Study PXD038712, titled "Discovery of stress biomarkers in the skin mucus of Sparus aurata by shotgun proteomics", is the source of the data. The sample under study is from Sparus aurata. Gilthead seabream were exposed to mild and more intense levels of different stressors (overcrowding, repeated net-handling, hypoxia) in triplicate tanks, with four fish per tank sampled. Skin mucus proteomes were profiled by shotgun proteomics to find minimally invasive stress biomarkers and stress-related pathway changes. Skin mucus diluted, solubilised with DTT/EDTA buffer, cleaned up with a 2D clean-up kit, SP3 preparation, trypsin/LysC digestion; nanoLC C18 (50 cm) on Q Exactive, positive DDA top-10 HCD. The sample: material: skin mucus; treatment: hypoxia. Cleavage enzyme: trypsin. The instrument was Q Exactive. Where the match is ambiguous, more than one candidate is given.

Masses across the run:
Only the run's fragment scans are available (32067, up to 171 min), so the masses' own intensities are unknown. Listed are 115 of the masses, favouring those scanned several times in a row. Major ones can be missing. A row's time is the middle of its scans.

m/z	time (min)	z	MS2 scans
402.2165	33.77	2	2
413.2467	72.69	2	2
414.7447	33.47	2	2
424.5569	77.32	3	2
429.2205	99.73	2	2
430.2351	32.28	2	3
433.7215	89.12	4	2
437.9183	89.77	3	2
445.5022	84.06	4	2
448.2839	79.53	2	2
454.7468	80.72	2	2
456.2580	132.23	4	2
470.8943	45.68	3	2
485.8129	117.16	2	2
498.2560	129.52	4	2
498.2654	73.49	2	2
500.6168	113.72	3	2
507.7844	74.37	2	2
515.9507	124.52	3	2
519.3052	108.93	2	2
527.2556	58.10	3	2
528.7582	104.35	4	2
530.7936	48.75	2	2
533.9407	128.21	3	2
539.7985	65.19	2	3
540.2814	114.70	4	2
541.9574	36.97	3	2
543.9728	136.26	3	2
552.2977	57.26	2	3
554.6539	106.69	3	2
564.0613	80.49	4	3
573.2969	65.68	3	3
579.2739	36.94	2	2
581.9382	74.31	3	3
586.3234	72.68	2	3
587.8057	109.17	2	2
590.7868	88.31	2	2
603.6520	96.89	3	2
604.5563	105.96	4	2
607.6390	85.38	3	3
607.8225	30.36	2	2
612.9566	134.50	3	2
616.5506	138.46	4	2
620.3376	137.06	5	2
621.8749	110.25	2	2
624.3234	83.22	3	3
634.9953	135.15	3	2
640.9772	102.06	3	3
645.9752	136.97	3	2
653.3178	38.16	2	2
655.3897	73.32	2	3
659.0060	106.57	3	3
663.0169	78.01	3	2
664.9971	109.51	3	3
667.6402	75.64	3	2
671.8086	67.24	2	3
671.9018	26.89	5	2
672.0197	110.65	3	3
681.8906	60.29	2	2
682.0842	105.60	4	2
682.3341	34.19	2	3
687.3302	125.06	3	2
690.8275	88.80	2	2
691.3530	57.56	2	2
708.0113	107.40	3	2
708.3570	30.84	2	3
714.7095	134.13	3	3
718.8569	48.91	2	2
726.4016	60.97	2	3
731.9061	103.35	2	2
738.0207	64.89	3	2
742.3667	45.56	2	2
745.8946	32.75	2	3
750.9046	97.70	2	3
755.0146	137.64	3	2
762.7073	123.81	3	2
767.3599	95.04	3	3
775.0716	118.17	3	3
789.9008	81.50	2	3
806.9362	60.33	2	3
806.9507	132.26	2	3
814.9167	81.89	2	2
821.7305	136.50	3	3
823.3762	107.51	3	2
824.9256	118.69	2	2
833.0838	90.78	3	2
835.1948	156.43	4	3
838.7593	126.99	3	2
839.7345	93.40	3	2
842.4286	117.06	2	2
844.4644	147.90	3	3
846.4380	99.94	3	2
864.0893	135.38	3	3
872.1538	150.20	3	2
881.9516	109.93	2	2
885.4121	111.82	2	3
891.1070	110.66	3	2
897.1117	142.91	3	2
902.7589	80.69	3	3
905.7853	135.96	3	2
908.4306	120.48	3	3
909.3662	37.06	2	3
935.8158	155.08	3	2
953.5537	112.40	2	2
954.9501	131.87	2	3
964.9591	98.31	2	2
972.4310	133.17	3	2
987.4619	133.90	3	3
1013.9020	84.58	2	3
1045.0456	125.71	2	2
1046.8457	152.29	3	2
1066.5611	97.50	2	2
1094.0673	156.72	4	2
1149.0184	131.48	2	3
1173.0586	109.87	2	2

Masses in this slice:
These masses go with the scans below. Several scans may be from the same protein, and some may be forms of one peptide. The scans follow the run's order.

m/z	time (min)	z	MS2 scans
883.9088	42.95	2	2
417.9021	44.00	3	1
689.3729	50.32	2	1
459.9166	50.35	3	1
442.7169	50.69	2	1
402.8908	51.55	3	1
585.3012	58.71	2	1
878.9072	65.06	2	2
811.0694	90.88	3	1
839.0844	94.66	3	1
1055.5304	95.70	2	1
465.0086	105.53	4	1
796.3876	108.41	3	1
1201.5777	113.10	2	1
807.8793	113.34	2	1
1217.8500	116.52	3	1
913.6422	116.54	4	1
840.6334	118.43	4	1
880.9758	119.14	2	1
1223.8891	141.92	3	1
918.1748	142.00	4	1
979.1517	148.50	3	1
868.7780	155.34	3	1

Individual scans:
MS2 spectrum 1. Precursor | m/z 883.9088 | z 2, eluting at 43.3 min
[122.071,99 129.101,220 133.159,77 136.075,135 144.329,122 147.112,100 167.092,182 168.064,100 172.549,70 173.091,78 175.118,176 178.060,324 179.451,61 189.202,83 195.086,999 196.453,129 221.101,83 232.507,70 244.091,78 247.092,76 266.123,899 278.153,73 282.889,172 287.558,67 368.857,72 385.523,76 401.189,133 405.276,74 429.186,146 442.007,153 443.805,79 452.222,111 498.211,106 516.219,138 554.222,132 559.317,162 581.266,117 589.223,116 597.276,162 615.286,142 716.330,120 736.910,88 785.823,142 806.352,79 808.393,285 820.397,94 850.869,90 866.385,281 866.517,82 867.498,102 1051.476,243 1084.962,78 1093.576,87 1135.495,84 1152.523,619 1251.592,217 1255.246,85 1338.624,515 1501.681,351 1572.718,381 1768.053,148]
Likeliest peptide: GHAYSVTGADQVEYGGR 99%
Protein: Calpain-2 catalytic subunit (LOC115597147, A0A671YMV5)
What each peak is:
- b2, 195.086
- b3, 266.123
- y11, 1152.523
- y13, 1338.624
- y15, 1572.718
- y14, 1501.681
- y7, 808.393
- y10, 1051.476
- y12, 1251.592
- a2, 167.092
- y1, 175.118
- b6-H2O, 597.276
- b4, 429.186
- b6, 615.286
- b5, 516.219
- immonium Y, 136.075
- a4, 401.189
- b7, 716.330
- y5, 581.266
- y4, 452.222
- b5-H2O, 498.211
- y11-NH3, 1135.495
- DQ internal, 244.091

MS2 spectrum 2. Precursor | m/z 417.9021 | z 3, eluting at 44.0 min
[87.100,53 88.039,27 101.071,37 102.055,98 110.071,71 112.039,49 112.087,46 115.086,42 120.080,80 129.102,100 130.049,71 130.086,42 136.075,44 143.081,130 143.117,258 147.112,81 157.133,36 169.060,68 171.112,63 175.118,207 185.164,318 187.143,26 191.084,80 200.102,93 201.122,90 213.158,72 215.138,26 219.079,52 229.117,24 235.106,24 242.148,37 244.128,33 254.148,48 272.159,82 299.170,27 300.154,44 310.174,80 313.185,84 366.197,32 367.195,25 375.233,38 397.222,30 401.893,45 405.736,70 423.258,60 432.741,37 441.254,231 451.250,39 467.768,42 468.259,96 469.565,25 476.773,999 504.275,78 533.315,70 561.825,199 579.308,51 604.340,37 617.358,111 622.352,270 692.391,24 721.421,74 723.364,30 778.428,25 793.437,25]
Likeliest peptide: [Acetyl]-SGIAATLQHRR 99%
Protein: Calpain-2 catalytic subunit (LOC115597147, A0A671YMV5)
What each peak is:
- y8++, 476.773
- GI-CO internal, 143.117
- y7++, 441.254
- y1, 175.118
- y10++, 561.825
- AA internal, 143.081
- a1, 102.055
- y8-NH3++, 468.259
- GIAA internal, 313.185
- a3, 272.159
- immonium H, 110.071
- b1, 130.049
- y6++, 405.736
- y9++, 533.315
- b2-H2O, 169.060
- GI internal, 171.112
- y4-NH3, 579.308
- immonium R-NH3, 112.087
- b3, 300.154
- y8-H2O++, 467.768
- AA-CO internal, 115.086
- y3-NH3, 451.250
- y7-NH3++, 432.741
- LQ internal, 242.148
- immonium Q, 101.071
- AAT internal, 244.128
- y6-NH3++, 397.222
- TL internal, 215.138
- TL-CO internal, 187.143
- y6-NH3, 793.437
- y5-NH3, 692.391

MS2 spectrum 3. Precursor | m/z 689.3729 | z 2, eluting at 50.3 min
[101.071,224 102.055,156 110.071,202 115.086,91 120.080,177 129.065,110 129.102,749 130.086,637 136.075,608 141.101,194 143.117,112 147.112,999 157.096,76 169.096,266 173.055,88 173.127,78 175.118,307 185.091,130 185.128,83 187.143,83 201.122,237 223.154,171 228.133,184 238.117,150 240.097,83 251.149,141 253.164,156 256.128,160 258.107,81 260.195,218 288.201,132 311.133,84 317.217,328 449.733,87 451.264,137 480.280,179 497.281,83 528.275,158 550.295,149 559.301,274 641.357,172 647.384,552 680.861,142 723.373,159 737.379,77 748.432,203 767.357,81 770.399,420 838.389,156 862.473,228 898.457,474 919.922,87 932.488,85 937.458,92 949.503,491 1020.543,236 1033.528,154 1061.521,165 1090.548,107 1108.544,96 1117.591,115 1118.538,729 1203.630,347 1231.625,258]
Likeliest peptide: IREEIEQYGIK 99%
Protein: Septin-type G domain-containing protein (septin4b, A0A671WZY4)
What each peak is:
- y1, 147.112
- y1-H2O, 129.102
- b9, 1118.538
- y1-NH3, 130.086
- immonium Y, 136.075
- b7, 898.457
- b6, 770.399
- a10, 1203.630
- y3, 317.217
- b10, 1231.625
- immonium Q, 101.071
- y2, 260.195
- y4, 480.280
- b5, 641.357
- b8, 1061.521
- b4, 528.275
- immonium E, 102.055
- b2-NH3, 253.164
- a8, 1033.528
- prec-NH3++, 680.861
- a9, 1090.548
- y9, 1108.544
- b7++, 449.733
- EQ-H2O internal, 240.097
- EQ internal, 258.107
- y6, 737.379

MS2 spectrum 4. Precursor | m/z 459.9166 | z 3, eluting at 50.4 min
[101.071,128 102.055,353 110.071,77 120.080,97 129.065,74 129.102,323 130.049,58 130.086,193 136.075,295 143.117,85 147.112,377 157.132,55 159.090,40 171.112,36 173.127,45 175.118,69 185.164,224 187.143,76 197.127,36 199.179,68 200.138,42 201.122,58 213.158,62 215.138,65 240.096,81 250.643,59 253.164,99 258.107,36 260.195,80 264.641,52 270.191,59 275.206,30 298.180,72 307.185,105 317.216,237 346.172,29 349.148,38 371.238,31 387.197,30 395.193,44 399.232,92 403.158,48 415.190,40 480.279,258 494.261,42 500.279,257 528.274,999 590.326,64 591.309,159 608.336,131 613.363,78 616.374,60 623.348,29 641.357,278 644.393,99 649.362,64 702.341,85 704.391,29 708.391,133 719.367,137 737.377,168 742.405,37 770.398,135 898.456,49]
Same neutral mass as scan 3, in a different charge state and at about the same time. Recurring here: that scan's b5, b6, b7, y1, y2, y3, y4 and y6.
Likeliest peptide: IREEIEQYGIK 99%
Protein: Septin-type G domain-containing protein (septin4b, A0A671WZY4)
What each peak is:
- b4, 528.274
- y1, 147.112
- immonium E, 102.055
- y1-H2O, 129.102
- immonium Y, 136.075
- b5, 641.357
- y4, 480.279
- a4, 500.279
- y3, 317.216
- y1-NH3, 130.086
- y6, 737.377
- y5-NH3, 591.309
- y6-H2O, 719.367
- b6, 770.398
- y5, 608.336
- immonium Q, 101.071
- b2-NH3, 253.164
- b3, 399.232
- GI-CO internal, 143.117
- EQ-H2O internal, 240.096
- y2, 260.195
- a5, 613.363
- b2, 270.191
- b4++, 264.641
- b7, 898.456
- REE internal, 415.190
- QYG internal, 349.148
- a6, 742.405
- EQ internal, 258.107
- GI internal, 171.112
- a3, 371.238
- b5-H2O, 623.348

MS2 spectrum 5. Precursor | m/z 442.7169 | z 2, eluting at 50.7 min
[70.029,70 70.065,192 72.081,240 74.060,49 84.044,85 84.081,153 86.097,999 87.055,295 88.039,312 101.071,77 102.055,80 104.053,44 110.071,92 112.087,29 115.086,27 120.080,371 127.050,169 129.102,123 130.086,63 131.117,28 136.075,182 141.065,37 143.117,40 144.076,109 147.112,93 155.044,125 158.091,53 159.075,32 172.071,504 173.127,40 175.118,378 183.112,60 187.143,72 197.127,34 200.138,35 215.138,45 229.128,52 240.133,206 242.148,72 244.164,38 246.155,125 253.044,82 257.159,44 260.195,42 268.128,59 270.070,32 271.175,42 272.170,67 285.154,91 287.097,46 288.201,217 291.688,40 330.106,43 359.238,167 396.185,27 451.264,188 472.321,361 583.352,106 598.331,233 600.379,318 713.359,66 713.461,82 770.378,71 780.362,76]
Likeliest peptide: NGDFYLR 98%
Protein: Calpain-2 catalytic subunit (LOC115597147, A0A671YMV5)
What each peak is:
- immonium L/I, 86.097
- b2, 172.071
- y1, 175.118
- immonium F, 120.080
- immonium D, 88.039
- a1, 87.055
- y4, 598.331
- y2, 288.201
- y3, 451.264
- immonium Y, 136.075
- b2-NH3, 155.044
- a2, 144.076
- y6, 770.378
- y5, 713.359
- y1-NH3, 158.091
- b3, 287.097
- y2-NH3, 271.175
- b3-NH3, 270.070
- immonium R-NH3, 112.087

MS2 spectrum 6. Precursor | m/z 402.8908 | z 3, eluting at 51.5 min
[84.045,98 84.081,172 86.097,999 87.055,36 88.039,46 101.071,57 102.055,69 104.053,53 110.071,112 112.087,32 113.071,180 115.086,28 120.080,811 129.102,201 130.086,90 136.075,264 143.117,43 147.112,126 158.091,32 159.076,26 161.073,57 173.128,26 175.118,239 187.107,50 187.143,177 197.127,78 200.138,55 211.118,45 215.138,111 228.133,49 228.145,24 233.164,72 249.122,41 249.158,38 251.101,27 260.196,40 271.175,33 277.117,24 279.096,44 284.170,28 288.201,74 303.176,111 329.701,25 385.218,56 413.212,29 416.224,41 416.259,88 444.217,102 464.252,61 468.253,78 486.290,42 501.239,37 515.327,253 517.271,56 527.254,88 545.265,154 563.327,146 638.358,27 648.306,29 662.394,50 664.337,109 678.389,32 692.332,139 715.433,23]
Likeliest peptide: ARSETFINLR 99%
Protein: Calpain-2 catalytic subunit (LOC115597147, A0A671YMV5)
What each peak is:
- immonium L/I, 86.097
- immonium F, 120.080
- y4, 515.327
- y1, 175.118
- b5, 545.265
- b6, 692.332
- a6, 664.337
- b4, 444.217
- immonium E-H2O, 84.045
- b5-H2O, 527.254
- y2, 288.201
- immonium E, 102.055
- a5, 517.271
- y3-NH3, 385.218
- IN-CO internal, 200.138
- y5, 662.394
- IN internal, 228.133
- b2-NH3, 211.118
- TF internal, 249.122
- a4, 416.224
- immonium N, 87.055
- y2-NH3, 271.175
- b3++, 158.091
- immonium R-NH3, 112.087
- b2, 228.145

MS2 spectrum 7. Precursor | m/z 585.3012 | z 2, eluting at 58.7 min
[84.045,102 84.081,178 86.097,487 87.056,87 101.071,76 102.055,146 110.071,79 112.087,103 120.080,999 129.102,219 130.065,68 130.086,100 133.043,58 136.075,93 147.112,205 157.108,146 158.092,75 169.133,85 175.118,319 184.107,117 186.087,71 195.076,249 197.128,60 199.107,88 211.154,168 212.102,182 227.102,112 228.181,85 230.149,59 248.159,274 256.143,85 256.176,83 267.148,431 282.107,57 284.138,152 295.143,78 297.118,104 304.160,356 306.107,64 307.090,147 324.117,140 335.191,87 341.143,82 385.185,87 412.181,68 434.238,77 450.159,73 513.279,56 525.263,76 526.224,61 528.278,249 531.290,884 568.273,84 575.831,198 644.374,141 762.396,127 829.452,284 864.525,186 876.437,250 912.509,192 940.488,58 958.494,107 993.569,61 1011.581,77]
Likeliest peptide: NPEGQIPWTK 99%
Protein: Signal transducer and activator of transcription (STAT1, A0A671XHP9)
What each peak is:
- y4, 531.290
- immonium L/I, 86.097
- y7, 829.452
- y2, 248.159
- b2-NH3, 195.076
- y9++, 528.278
- y1-H2O, 129.102
- y1, 147.112
- b2, 212.102
- immonium K-NH3, 84.081
- immonium E, 102.055
- y5, 644.374
- b3-NH3, 324.117
- a2, 184.107
- y8, 958.494
- immonium E-H2O, 84.045
- y1-NH3, 130.086
- a1, 87.056
- PWT internal, 385.185
- b3, 341.143
- y3, 434.238
- PEGQI internal, 525.263
- immonium Q, 101.071
- PEGQ internal, 412.181
- b5, 526.224
- y2-H2O, 230.149
- y8-H2O, 940.488
- y4-H2O, 513.279
Another precursor seems to contribute: RVPVLGLEER/2 at m/z 584.35, with y1 175.118, b2 256.176, y2 304.160, b8 864.525, y8 912.509, b9 993.569, y9 1011.581

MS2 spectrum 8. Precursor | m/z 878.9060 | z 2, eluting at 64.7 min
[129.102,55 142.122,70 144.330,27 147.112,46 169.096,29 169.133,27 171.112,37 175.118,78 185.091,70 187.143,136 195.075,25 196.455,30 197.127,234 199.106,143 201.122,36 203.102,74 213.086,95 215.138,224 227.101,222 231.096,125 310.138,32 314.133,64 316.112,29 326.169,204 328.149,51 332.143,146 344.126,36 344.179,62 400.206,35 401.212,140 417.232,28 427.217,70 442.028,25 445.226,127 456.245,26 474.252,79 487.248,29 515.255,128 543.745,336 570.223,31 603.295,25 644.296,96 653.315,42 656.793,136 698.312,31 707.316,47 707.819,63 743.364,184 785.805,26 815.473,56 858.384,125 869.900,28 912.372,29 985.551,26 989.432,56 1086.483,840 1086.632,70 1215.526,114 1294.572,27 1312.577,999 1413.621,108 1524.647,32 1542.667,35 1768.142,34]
Likeliest peptide: LTETPEPMDVENPER 99%
Protein: Signal transducer and activator of transcription (STAT1, A0A671XHP9)
What each peak is:
- y11, 1312.577
- y9, 1086.483
- y9++, 543.745
- b2-H2O, 197.127
- b2, 215.138
- PE internal, 227.101
- b3-H2O, 326.169
- y6, 743.364
- TET internal, 332.143
- TP internal, 199.106
- y3, 401.212
- y11++, 656.793
- a2, 187.143
- y4, 515.255
- b4, 445.226
- TE internal, 231.096
- y7, 858.384
- y10, 1215.526
- y12, 1413.621
- y5, 644.296
- TE-H2O internal, 213.086
- y1, 175.118
- TE-CO internal, 203.102
- b4-H2O, 427.217
- TET-H2O internal, 314.133
- y12++ isotope, 707.819
- b3, 344.179
- y8, 989.432
- ETP internal, 328.149
- y12++, 707.316
- b6-H2O, 653.315
- TP-CO internal, 171.112
- PMD internal, 344.126
- y13, 1542.667
- ETP-H2O internal, 310.138
- y13-H2O, 1524.647
- y12-H2O++, 698.312
- PEPMD internal, 570.223
- a4, 417.232
- prec-H2O++, 869.900
- y11-H2O, 1294.572

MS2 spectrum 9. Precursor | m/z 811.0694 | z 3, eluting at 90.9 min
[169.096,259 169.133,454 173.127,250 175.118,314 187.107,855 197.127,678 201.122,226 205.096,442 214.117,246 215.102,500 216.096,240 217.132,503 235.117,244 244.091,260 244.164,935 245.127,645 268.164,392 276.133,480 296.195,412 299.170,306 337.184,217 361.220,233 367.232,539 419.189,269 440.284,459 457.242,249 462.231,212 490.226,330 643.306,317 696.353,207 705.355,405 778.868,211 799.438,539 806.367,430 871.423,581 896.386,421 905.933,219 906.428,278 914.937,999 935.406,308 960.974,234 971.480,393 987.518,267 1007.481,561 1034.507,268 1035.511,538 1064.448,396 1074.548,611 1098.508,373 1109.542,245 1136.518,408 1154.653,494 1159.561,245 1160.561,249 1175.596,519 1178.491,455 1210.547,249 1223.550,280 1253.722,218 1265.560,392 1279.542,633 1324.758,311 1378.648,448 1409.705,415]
Likeliest peptide: DVFGAISGTSSPHTSSTPNINSVR 99%
Protein: Dedicator of cytokinesis 9 (DOCK9, A0A671W2J5)
What each peak is:
- y18++, 914.937
- a2, 187.107
- y10, 1074.548
- y17++, 871.423
- y7, 799.438
- y21++, 1035.511
- y11, 1175.596
- b2, 215.102
- FGA internal, 276.133
- y13, 1409.705
- y13++, 705.355
- y19++, 971.480
- b5, 490.226
- y1, 175.118
- y18-NH3++, 906.428
- b4, 419.189
- y9, 987.518
- y3, 361.220
- y18-H2O++, 905.933
- a5, 462.231
- y13-H2O++, 696.353

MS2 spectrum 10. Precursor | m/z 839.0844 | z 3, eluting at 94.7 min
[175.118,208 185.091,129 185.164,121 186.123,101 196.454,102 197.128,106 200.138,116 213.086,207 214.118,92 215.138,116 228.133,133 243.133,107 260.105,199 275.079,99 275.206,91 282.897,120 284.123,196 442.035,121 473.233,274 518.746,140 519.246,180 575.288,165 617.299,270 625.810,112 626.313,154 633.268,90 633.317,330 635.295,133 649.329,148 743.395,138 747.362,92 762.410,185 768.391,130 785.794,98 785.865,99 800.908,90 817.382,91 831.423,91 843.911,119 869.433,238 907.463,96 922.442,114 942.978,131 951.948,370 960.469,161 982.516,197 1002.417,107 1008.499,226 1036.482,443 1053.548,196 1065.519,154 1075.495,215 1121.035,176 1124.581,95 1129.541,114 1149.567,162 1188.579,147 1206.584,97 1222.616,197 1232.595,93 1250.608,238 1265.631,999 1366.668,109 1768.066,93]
Likeliest peptide: YSRLEIC[Carbamidomethyl]NLTPDALTSNEYKK 99%
Protein: Calpain-2 catalytic subunit (LOC115597147, A0A671YMV5)
What each peak is:
- y11, 1265.631
- b8, 1036.482
- y11++, 633.317
- b10-NH3++, 617.299
- y7, 869.433
- b10, 1250.608
- PD internal, 213.086
- a10, 1222.616
- y8, 982.516
- y9, 1053.548
- PDA internal, 284.123
- b6, 762.410
- b8++ isotope, 519.246
- b19++, 1121.035
- b9++, 575.288
- b9, 1149.567
- b10++ isotope, 626.313
- b5, 649.329
- b8++, 518.746
- NL internal, 228.133
- y6, 768.391
- PD-CO internal, 185.091
- NL-CO internal, 200.138
- LT internal, 215.138
- b7, 922.442
- b10++, 625.810
- y12, 1366.668
- LE internal, 243.133
- LT-H2O internal, 197.128
- C[Carbamidomethyl]N internal, 275.079
- b10-H2O, 1232.595
- y2, 275.206

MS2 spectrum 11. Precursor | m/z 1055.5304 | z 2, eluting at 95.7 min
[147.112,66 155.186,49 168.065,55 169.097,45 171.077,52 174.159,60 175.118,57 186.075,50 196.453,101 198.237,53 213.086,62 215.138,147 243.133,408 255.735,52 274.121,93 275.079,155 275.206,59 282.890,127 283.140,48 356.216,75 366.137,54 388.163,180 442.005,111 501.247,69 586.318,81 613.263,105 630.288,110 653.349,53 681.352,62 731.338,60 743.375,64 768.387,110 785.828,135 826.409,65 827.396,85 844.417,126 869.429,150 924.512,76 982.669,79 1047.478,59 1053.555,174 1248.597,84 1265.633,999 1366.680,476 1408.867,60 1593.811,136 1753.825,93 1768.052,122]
Likeliest peptide: LEIC[Carbamidomethyl]NLTPDALTSNEYKK picked at isotope +1 99%
Protein: Calpain-2 catalytic subunit (LOC115597147, A0A671YMV5)
What each peak is:
- y11, 1265.633
- y12, 1366.680
- b2, 243.133
- IC[Carbamidomethyl]N internal, 388.163
- y9, 1053.555
- C[Carbamidomethyl]N internal, 275.079
- y7, 869.429
- a2, 215.138
- y14, 1593.811
- b7, 844.417
- b5, 630.288
- y6, 768.387
- b5-NH3, 613.263
- IC[Carbamidomethyl] internal, 274.121
- y15, 1753.825
- b7-NH3, 827.396
- y11-NH3, 1248.597
- b3, 356.216
- IC[Carbamidomethyl]NL internal, 501.247
- y1, 147.112
- b7-H2O, 826.409
- b6, 743.375
- PD internal, 213.086
- y5, 681.352
- y2, 275.206

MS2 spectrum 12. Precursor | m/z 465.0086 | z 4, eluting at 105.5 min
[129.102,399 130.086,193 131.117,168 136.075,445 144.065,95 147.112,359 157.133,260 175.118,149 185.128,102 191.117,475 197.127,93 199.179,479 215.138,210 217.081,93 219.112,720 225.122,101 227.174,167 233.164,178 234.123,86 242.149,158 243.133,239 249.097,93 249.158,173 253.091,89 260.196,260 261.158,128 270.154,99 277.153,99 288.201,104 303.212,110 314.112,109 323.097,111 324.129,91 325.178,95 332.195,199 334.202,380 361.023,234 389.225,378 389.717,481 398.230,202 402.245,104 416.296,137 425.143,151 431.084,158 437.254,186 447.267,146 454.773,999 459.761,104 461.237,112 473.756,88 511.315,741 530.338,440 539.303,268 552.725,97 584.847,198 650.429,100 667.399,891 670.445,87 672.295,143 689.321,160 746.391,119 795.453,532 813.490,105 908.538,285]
Likeliest peptide: FALENNFLLQHNIRK 99%
Protein: Signal transducer and activator of transcription (STAT1, A0A671XHP9)
What each peak is:
- y7++, 454.773
- y5, 667.399
- y8++, 511.315
- b2, 219.112
- y6, 795.453
- y6-NH3++, 389.717
- LL-CO internal, 199.179
- a2, 191.117
- y4, 530.338
- y1-H2O, 129.102
- y5++, 334.202
- y1, 147.112
- y7, 908.538
- AL-CO internal, 157.133
- LE internal, 243.133
- LE-CO internal, 215.138
- y6++, 398.230
- b3, 332.195
- y9++, 584.847
- y1-NH3, 130.086
- FL-CO internal, 233.164
- LL internal, 227.174
- b6, 689.321
- LQ internal, 242.149
- b6-NH3, 672.295
- y3, 416.296
- FL internal, 261.158
- b4, 461.237
- y2, 303.212
- AL internal, 185.128
- LE-H2O internal, 225.122

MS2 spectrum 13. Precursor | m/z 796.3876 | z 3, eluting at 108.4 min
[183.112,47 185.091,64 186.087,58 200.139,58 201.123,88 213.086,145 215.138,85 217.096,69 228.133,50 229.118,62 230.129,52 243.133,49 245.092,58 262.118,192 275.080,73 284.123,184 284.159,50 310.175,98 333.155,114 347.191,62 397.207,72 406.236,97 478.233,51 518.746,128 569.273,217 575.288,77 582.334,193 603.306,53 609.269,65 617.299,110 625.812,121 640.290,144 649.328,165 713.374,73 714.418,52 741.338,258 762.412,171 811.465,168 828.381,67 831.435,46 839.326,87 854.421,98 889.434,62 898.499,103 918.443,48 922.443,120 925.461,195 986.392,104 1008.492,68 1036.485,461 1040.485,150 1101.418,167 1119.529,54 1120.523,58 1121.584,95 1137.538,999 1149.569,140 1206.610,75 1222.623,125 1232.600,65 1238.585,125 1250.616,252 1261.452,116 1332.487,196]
Relative to scan 10, this peptide measures about 128.09 Da lighter. The peaks in common include scan 10's b6, b7, b8, b8++, b9, b9++, b10 and b10++. Shifted by that mass: scan 10's y6 to 640.290 (y5 here), y7 to 741.338 (y6 here), y8 to 854.421 (y7 here), y9 to 925.461 (y8 here), y11 to 1137.538 (y10 here).
Likeliest peptide: YSRLEIC[Carbamidomethyl]NLTPDALTSNEYK 99%
Protein: Calpain-2 catalytic subunit (LOC115597147, A0A671YMV5)
What each peak is:
- y10, 1137.538
- b8, 1036.485
- y6, 741.338
- b10, 1250.616
- y10++, 569.273
- y8, 925.461
- PDA internal, 284.123
- b6, 762.412
- b5, 649.328
- y9, 1040.485
- PD internal, 213.086
- y5, 640.290
- b9, 1149.569
- b8++, 518.746
- y11, 1238.585
- a10, 1222.623
- b10++, 625.812
- b7, 922.443
- b10-NH3++, 617.299
- y7, 854.421
- y2, 310.175
- LT internal, 215.138
- b9++, 575.288
- C[Carbamidomethyl]N internal, 275.080
- PDAL internal, 397.207
- a8, 1008.492
- b10-H2O, 1232.600
- PD-CO internal, 185.091
- y10-H2O isotope, 1120.523
- NL-CO internal, 200.139
- y10-H2O, 1119.529
- NL internal, 228.133
- LE internal, 243.133
Another precursor seems to contribute: FNAC[Carbamidomethyl]DFDDMMAEK/2 at m/z 797.30, with b2 262.118, b3 333.155, y3 347.191, y4 478.233, y5 609.269, y7 839.326, y8 986.392, y9 1101.418, y10 1261.452, y11 1332.487

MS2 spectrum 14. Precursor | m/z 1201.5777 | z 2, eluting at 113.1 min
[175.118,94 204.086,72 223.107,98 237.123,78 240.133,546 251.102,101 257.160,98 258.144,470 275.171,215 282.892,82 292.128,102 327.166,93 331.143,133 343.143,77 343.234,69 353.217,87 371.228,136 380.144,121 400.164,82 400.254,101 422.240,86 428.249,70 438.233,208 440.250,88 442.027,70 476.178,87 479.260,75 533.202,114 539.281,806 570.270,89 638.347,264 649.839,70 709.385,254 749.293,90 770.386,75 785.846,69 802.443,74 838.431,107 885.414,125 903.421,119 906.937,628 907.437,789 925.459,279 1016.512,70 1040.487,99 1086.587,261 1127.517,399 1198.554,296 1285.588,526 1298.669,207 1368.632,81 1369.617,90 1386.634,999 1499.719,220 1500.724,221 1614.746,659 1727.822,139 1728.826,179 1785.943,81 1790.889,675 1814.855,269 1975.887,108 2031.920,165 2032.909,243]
Likeliest peptide: GSLLGC[Carbamidomethyl]SIDITSASDSEAVTYQK 99%
Protein: Calpain-2 catalytic subunit (LOC115597147, A0A671YMV5)
What each peak is:
- y13, 1386.634
- y4, 539.281
- y15, 1614.746
- b3-H2O, 240.133
- y12, 1285.588
- b3, 258.144
- y10, 1127.517
- y11, 1198.554
- y8, 925.459
- y17, 1814.855
- y5, 638.347
- y6, 709.385
- y19 isotope, 2032.909
- y14 isotope, 1500.724
- y14, 1499.719
- y2, 275.171
- y3, 438.233
- y16 isotope, 1728.826
- y19, 2031.920
- y16, 1727.822
- b4, 371.228
- LGC[Carbamidomethyl] internal, 331.143
- b9-H2O, 885.414
- b9, 903.421
- y7, 838.431
- YQ internal, 292.128
- a5, 400.254
- y9, 1040.487
- y2-H2O, 257.160
- y13-NH3, 1369.617
- b6-H2O, 570.270
- b4-H2O, 353.217
- C[Carbamidomethyl]SID internal, 476.178
- y13-H2O, 1368.632
- b8-H2O, 770.386
- b10, 1016.512
- b5, 428.249
- a4, 343.234

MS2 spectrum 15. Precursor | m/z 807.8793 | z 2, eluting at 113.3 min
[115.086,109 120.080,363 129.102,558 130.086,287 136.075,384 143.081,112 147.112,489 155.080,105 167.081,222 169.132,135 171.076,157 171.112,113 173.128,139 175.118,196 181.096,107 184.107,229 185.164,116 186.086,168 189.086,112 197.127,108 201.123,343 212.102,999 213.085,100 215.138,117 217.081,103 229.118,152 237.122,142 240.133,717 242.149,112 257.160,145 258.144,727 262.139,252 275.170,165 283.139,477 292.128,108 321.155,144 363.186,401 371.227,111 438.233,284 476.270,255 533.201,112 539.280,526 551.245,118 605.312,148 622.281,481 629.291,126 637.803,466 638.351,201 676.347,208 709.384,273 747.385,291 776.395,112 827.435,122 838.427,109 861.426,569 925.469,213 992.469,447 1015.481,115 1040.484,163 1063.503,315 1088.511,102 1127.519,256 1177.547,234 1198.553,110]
Relative to scan 14, the neutral mass is about 787.40 Da lighter. The peaks in common include scan 14's y3, y4, y5, y6, y7, y9, y10 and y11. Shifted by that mass: that scan's b10 to 229.118 (b2 here).
Likeliest peptide: DITSASDSEAVTYQK 99%
Protein: Calpain-2 catalytic subunit (LOC115597147, A0A671YMV5)
What each peak is:
- y2-NH3, 258.144
- y1-H2O, 129.102
- y4, 539.280
- y1, 147.112
- immonium Y, 136.075
- a2, 201.123
- y1-NH3, 130.086
- y3, 438.233
- y6, 709.384
- y10, 1127.519
- y5, 638.351
- y2, 275.170
- y9, 1040.484
- b2, 229.118
- y2-H2O, 257.160
- y11, 1198.553
- y7, 838.427

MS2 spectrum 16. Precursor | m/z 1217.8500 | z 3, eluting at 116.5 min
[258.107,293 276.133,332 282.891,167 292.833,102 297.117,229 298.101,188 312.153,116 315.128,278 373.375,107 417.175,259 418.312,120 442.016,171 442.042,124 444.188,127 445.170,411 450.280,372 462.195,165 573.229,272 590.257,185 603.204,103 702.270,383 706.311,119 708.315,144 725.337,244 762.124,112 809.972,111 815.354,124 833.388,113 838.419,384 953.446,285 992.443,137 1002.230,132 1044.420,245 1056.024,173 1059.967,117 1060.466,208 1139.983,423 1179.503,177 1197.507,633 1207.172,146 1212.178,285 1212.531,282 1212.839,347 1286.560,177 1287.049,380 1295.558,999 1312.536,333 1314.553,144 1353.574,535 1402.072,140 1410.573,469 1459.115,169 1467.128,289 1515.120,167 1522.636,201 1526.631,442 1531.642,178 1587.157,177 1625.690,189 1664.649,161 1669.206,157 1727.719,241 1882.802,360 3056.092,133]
Likeliest peptide: QADFQEIDDPVDC[Carbamidomethyl]HVEQVDVDEDDIC[Carbamidomethyl]DRFK 99%
Protein: Calpain-2 catalytic subunit (LOC115597147, A0A671YMV5)
What each peak is:
- y21++, 1295.558
- y9, 1197.507
- y23++, 1410.573
- y12, 1526.631
- y18++, 1139.983
- b4-NH3, 445.170
- y6, 838.419
- b6-NH3, 702.270
- y21-NH3++, 1287.049
- y3, 450.280
- y15, 1882.802
- y10, 1312.536
- FQ internal, 276.133
- QE internal, 258.107
- y24++, 1467.128
- y7, 953.446
- prec-NH3+++, 1212.178
- b3, 315.128
- b5-NH3, 573.229
- b9-H2O, 1044.420
- y5, 725.337
- b3-H2O, 297.117
- y17++ isotope, 1060.466
- y25-H2O++, 1522.636
- y13, 1625.690
- b3-NH3, 298.101
- b5, 590.257
- y25++, 1531.642
- y21-H2O++, 1286.560
- y26-NH3++, 1587.157
- y9-H2O, 1179.503
- b4, 462.195
- y27++, 1669.206
- y5-NH3, 708.315
- y23-NH3++, 1402.072
- b4-H2O, 444.188
- b7-NH3, 815.354
- y11++, 706.311
- y17++, 1059.967
- DPV internal, 312.153

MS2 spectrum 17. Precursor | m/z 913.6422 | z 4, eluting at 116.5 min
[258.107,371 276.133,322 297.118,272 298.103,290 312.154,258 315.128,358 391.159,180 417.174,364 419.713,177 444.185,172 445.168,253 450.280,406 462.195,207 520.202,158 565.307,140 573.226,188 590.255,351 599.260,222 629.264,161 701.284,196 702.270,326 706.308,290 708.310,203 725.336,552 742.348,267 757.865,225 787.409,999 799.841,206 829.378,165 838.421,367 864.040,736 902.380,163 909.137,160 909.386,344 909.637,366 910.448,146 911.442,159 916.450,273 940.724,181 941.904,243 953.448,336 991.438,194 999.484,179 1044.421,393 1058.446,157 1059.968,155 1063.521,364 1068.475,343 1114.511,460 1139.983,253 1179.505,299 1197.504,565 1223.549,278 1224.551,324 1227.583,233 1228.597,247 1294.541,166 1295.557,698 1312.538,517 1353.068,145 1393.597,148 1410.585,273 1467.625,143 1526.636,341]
Same neutral mass as scan 16, at another charge and at about the same time. The peaks in common include that scan's y9, y10, y11++, y12, y17++, y18++, y21++ and y23++.
Likeliest peptide: QADFQEIDDPVDC[Carbamidomethyl]HVEQVDVDEDDIC[Carbamidomethyl]DRFK 99%
Protein: Calpain-2 catalytic subunit (LOC115597147, A0A671YMV5)
What each peak is:
- y21+++, 864.040
- y21++, 1295.557
- y9, 1197.504
- y5, 725.336
- y10, 1312.538
- y3, 450.280
- b9-H2O, 1044.421
- QE internal, 258.107
- y6, 838.421
- prec-NH3++++ isotope, 909.637
- b3, 315.128
- b5, 590.255
- prec-NH3++++, 909.386
- y8, 1068.475
- y12, 1526.636
- y7, 953.448
- b6-NH3, 702.270
- FQ internal, 276.133
- y9-H2O, 1179.505
- b3-NH3, 298.103
- y11++, 706.308
- y23++, 1410.585
- b3-H2O, 297.118
- DPV internal, 312.154
- b4-NH3, 445.168
- y18++, 1139.983
- y15++, 941.904
- y9++, 599.260
- b4, 462.195
- y5-NH3, 708.310
- b6-H2O, 701.284
- y16++, 991.438
- b5-NH3, 573.226
- y23+++, 940.724
- DFQ internal, 391.159
- y6++, 419.713
- b4-H2O, 444.185
- y10-H2O, 1294.541
- y22+++, 902.380
- prec-H2O++++, 909.137
- DFQE internal, 520.202
- y17++, 1059.968
- y11-H2O, 1393.597
- y22++, 1353.068
- y4, 565.307
Another precursor seems to contribute: AYHEQLSVADITNAC[Carbamidomethyl]FEPANQMVK/3 at m/z 912.76, with b5 629.264, b6 742.348, y7 787.409, b7 829.378, y8 916.450, b9 999.484, y9 1063.521, b10 1114.511, y10 1223.549

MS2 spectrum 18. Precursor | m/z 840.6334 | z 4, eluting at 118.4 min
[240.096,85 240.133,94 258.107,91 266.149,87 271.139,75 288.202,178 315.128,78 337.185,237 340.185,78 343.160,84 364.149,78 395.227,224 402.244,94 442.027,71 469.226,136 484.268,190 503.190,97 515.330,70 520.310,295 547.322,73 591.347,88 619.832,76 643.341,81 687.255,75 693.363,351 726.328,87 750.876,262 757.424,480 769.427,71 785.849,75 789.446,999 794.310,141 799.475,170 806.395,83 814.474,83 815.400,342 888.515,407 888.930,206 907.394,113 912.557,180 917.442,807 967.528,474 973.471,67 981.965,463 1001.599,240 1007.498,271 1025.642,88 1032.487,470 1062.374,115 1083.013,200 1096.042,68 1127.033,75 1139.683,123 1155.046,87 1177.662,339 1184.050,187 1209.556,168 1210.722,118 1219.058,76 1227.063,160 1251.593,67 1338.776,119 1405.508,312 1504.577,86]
Likeliest peptide: VNGC[Carbamidomethyl]YEALSGGSTTEGFEDFTGGIAERHELR 90%
Protein: Calpain-2 catalytic subunit (LOC115597147, A0A671YMV5)
What each peak is:
- y16++, 917.442
- y18++, 1032.487
- y17++, 981.965
- y12++, 693.363
- y14++, 815.400
- y13++, 750.876
- y15++, 888.930
- y19++, 1083.013
- y2, 288.202
- y23++, 1227.063
- b7, 794.310
- b8, 907.394
- y21++, 1155.046
- y14-H2O++, 806.395
- YEA internal, 364.149
- y11++, 619.832
- b3, 271.139

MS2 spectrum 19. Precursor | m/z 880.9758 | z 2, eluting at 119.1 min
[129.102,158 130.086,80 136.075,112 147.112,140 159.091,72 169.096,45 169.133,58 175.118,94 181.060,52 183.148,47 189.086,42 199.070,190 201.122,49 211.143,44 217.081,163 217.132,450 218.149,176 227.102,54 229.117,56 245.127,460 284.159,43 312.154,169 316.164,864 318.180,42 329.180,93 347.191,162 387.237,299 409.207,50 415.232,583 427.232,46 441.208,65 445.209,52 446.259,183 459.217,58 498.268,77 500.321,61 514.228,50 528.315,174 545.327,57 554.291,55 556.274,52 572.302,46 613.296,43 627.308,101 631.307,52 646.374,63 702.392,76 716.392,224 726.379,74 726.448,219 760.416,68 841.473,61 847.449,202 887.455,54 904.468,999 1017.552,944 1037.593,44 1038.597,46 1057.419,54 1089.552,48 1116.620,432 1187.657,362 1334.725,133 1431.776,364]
Likeliest peptide: ESIPFAVIGSNTVVEAK 99%
Protein: Septin-type G domain-containing protein (septin4b, A0A671WZY4)
What each peak is:
- y9, 904.468
- y10, 1017.552
- PFA internal, 316.164
- PFAV internal, 415.232
- PF internal, 245.127
- PF-CO internal, 217.132
- y11, 1116.620
- y14, 1431.776
- y12, 1187.657
- y14++, 716.392
- y8, 847.449
- b2-H2O, 199.070
- y4, 446.259
- y2, 218.149
- PFAVI internal, 528.315
- b3-H2O, 312.154
- b2, 217.081
- y3, 347.191
- y1-H2O, 129.102
- y1, 147.112
- y13, 1334.725
- b6-H2O, 627.308
- y3-H2O, 329.180
- y1-NH3, 130.086
- b7-H2O, 726.379
- y7, 760.416
- y6, 646.374
- y5, 545.327
- VE internal, 229.117
- b5-H2O, 556.274
- b4-H2O, 409.207
- y2-NH3, 201.122
- IP-CO internal, 183.148
- IP internal, 211.143
- FAV internal, 318.180
- a2, 189.086

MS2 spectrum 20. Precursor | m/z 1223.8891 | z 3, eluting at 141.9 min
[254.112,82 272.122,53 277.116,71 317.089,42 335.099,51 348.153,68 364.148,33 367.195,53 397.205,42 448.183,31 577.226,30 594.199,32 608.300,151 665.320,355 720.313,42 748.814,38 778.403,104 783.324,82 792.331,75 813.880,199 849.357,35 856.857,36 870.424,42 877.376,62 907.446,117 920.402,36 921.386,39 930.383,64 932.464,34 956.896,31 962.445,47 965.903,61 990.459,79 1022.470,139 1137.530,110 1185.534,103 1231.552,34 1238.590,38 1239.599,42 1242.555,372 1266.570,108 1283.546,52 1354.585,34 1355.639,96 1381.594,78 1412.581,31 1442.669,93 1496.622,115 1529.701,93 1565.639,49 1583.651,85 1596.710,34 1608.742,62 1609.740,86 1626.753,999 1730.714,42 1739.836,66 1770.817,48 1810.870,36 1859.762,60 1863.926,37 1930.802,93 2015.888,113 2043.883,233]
Likeliest peptide: SSC[Carbamidomethyl]LESGRLFEDDSFEALPSSLGYDELGPNSYK 99%
Protein: Calpain-2 catalytic subunit (LOC115597147, A0A671YMV5)
What each peak is:
- y15, 1626.753
- y11, 1242.555
- y6, 665.320
- b18, 2043.883
- y15++, 813.880
- y5, 608.300
- y9, 1022.470
- y8, 907.446
- b13, 1496.622
- a18, 2015.888
- b10, 1137.530
- b11, 1266.570
- y7, 778.403
- y10, 1185.534
- y12, 1355.639
- y13, 1442.669
- y14, 1529.701
- b17, 1930.802
- y15-NH3, 1609.740
- b14, 1583.651
- b14-H2O++, 783.324
- PSS-H2O internal, 254.112
- b9, 990.459
- b12, 1381.594
- b14++, 792.331
- FE internal, 277.116
- FEA internal, 348.153
- y16, 1739.836
- b16++, 930.383
- b8, 877.376
- y15-H2O, 1608.742
- b17++, 965.903
- b16, 1859.762
- PSS internal, 272.122
- b3, 335.099
- b14-H2O, 1565.639
- b15, 1730.714
- y3, 397.205
- y16++, 870.424
- b3-H2O, 317.089
- b16-H2O++, 921.386
- b13++, 748.814
- y17, 1810.870
- b15-H2O++, 856.857
- SFE internal, 364.148
- b4, 448.183
- b17-H2O++, 956.896
- b5, 577.226

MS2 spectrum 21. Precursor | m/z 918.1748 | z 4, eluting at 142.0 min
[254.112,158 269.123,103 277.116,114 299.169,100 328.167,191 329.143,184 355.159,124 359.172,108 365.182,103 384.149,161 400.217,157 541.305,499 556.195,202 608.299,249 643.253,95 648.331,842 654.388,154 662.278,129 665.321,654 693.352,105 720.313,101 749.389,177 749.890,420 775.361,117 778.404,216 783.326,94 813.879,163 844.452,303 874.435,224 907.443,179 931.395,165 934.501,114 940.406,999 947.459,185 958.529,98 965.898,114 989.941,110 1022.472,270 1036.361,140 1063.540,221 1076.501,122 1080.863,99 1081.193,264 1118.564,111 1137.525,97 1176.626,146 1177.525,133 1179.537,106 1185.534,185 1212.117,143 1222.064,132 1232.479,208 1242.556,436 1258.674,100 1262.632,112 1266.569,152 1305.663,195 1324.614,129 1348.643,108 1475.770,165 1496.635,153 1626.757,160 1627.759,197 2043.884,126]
The same neutral mass as scan 20, at another charge and at about the same time. Recurring here: that scan's y6, y7, y8, y9, y10, y11, y15 and y15++.
Likeliest peptide: SSC[Carbamidomethyl]LESGRLFEDDSFEALPSSLGYDELGPNSYK 90%
Protein: Calpain-2 catalytic subunit (LOC115597147, A0A671YMV5)
What each peak is:
- y6, 665.321
- y11, 1242.556
- y9, 1022.472
- y5, 608.299
- y7, 778.404
- y15 isotope, 1627.759
- y10, 1185.534
- y8, 907.443
- y15++, 813.879
- y15, 1626.757
- b13, 1496.635
- b11, 1266.569
- b18, 2043.884
- b17++, 965.898
- GPN internal, 269.123
- b10, 1137.525
- b14-H2O++, 783.326

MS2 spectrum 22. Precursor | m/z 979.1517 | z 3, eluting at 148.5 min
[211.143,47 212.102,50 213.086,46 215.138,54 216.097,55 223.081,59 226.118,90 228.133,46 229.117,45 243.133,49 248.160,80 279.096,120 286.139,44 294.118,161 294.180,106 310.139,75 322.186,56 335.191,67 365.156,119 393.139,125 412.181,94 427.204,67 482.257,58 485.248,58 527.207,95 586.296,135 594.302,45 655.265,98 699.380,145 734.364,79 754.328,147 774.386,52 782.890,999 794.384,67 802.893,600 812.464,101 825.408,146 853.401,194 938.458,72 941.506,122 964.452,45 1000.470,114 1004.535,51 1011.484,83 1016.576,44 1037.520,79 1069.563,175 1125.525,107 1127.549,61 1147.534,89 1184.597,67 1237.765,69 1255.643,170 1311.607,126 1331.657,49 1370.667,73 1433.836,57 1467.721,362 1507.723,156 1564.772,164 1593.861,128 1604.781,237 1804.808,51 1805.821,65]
Likeliest peptide: AIPQGEDQVVFFPPVWNWSQQFSTK 99%
Protein: Myotubularin related protein 10 (MTMR10, A0A671XWG9)
What each peak is:
- y13++, 802.893
- y13, 1604.781
- y12, 1507.723
- y7, 825.408
- y10, 1311.607
- y9, 1125.525
- PPV internal, 294.180
- PQGEDQ internal, 655.265
- PQGED internal, 527.207
- PQGE internal, 412.181
- y8, 1011.484
- y2, 248.160
- b10, 1037.520
- b9, 938.458
- y3, 335.191
- b11, 1184.597
- y13-NH3++, 794.384
- y4, 482.257
- b12, 1331.657
- PPVWN internal, 594.302

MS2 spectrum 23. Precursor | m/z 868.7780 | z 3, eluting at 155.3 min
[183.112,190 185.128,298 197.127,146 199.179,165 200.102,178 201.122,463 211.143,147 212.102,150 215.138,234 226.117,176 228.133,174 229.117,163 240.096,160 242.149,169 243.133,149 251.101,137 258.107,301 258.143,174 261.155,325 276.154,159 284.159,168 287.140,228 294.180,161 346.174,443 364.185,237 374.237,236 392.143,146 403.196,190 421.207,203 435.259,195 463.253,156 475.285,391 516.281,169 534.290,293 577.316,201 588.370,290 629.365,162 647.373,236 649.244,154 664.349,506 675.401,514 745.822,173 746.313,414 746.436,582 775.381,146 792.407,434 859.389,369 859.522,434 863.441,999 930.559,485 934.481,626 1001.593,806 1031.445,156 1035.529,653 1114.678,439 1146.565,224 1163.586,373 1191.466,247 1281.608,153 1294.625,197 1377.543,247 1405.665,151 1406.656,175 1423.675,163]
Likeliest peptide: TDIC[Carbamidomethyl]QGALGDC[Carbamidomethyl]WLLAAIASLTLNK 98%
Protein: Calpain-2 catalytic subunit (LOC115597147, A0A671YMV5)
What each peak is:
- y10, 1001.593
- y7, 746.436
- y6, 675.401
- y9, 930.559
- y11, 1114.678
- y8, 859.522
- b7, 746.313
- y4, 475.285
- b8, 859.389
- y2, 261.155
- y5, 588.370
- b12, 1377.543
- b11, 1191.466
- y3, 374.237
- GAL internal, 242.149
- b10, 1031.445

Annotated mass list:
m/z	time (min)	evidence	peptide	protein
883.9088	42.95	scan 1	GHAYSVTGADQVEYGGR	Calpain-2 catalytic subunit (A0A671YMV5)
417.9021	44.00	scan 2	[Acetyl]-SGIAATLQHRR	Calpain-2 catalytic subunit (A0A671YMV5)
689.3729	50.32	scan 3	IREEIEQYGIK	septin4b
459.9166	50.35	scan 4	IREEIEQYGIK	septin4b
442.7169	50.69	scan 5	NGDFYLR	Calpain-2 catalytic subunit (A0A671YMV5)
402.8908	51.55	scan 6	ARSETFINLR	Calpain-2 catalytic subunit (A0A671YMV5)
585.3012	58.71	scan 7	NPEGQIPWTK	STAT1
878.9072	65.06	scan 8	LTETPEPMDVENPER	STAT1
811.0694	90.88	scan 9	DVFGAISGTSSPHTSSTPNINSVR	DOCK9
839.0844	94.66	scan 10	YSRLEIC[Carbamidomethyl]NLTPDALTSNEYKK	Calpain-2 catalytic subunit (A0A671YMV5)
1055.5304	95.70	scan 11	LEIC[Carbamidomethyl]NLTPDALTSNEYKK picked at isotope +1	Calpain-2 catalytic subunit (A0A671YMV5)
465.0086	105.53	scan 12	FALENNFLLQHNIRK	STAT1
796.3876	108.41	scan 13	YSRLEIC[Carbamidomethyl]NLTPDALTSNEYK	Calpain-2 catalytic subunit (A0A671YMV5)
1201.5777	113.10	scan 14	GSLLGC[Carbamidomethyl]SIDITSASDSEAVTYQK	Calpain-2 catalytic subunit (A0A671YMV5)
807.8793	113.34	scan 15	DITSASDSEAVTYQK	Calpain-2 catalytic subunit (A0A671YMV5)
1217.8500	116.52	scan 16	QADFQEIDDPVDC[Carbamidomethyl]HVEQVDVDEDDIC[Carbamidomethyl]DRFK	Calpain-2 catalytic subunit (A0A671YMV5)
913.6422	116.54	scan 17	QADFQEIDDPVDC[Carbamidomethyl]HVEQVDVDEDDIC[Carbamidomethyl]DRFK	Calpain-2 catalytic subunit (A0A671YMV5)
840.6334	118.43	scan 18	VNGC[Carbamidomethyl]YEALSGGSTTEGFEDFTGGIAERHELR	Calpain-2 catalytic subunit (A0A671YMV5)
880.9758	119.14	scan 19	ESIPFAVIGSNTVVEAK	septin4b
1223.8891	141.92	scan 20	SSC[Carbamidomethyl]LESGRLFEDDSFEALPSSLGYDELGPNSYK	Calpain-2 catalytic subunit (A0A671YMV5)
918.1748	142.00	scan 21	SSC[Carbamidomethyl]LESGRLFEDDSFEALPSSLGYDELGPNSYK	Calpain-2 catalytic subunit (A0A671YMV5)
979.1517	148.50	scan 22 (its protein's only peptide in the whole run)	AIPQGEDQVVFFPPVWNWSQQFSTK	MTMR10 (rests on one peptide)
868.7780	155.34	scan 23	TDIC[Carbamidomethyl]QGALGDC[Carbamidomethyl]WLLAAIASLTLNK	Calpain-2 catalytic subunit (A0A671YMV5)

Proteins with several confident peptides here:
- Scans 1, 2, 5, 6, 10, 11, 13, 14, 15, 16, 17, 18, 20, 21 and 23: 13 peptides of Calpain-2 catalytic subunit (LOC115597147, A0A671YMV5). These scans cover residues 2-12, 37-69, 95-118, 188-218, 235-257, 261-277, 335-355, 460-469, 494-500 and 506-535 of its 700 residues.
- Scans 3, 4 and 19: 2 peptides of Septin-type G domain-containing protein (septin4b, A0A671WZY4). These scans cover residues 284-294 and 318-334 of its 481 residues.
- Scans 7, 8 and 12: 3 peptides of Signal transducer and activator of transcription (STAT1, A0A671XHP9). These scans cover residues 71-85, 530-539 and 680-694 of its 763 residues.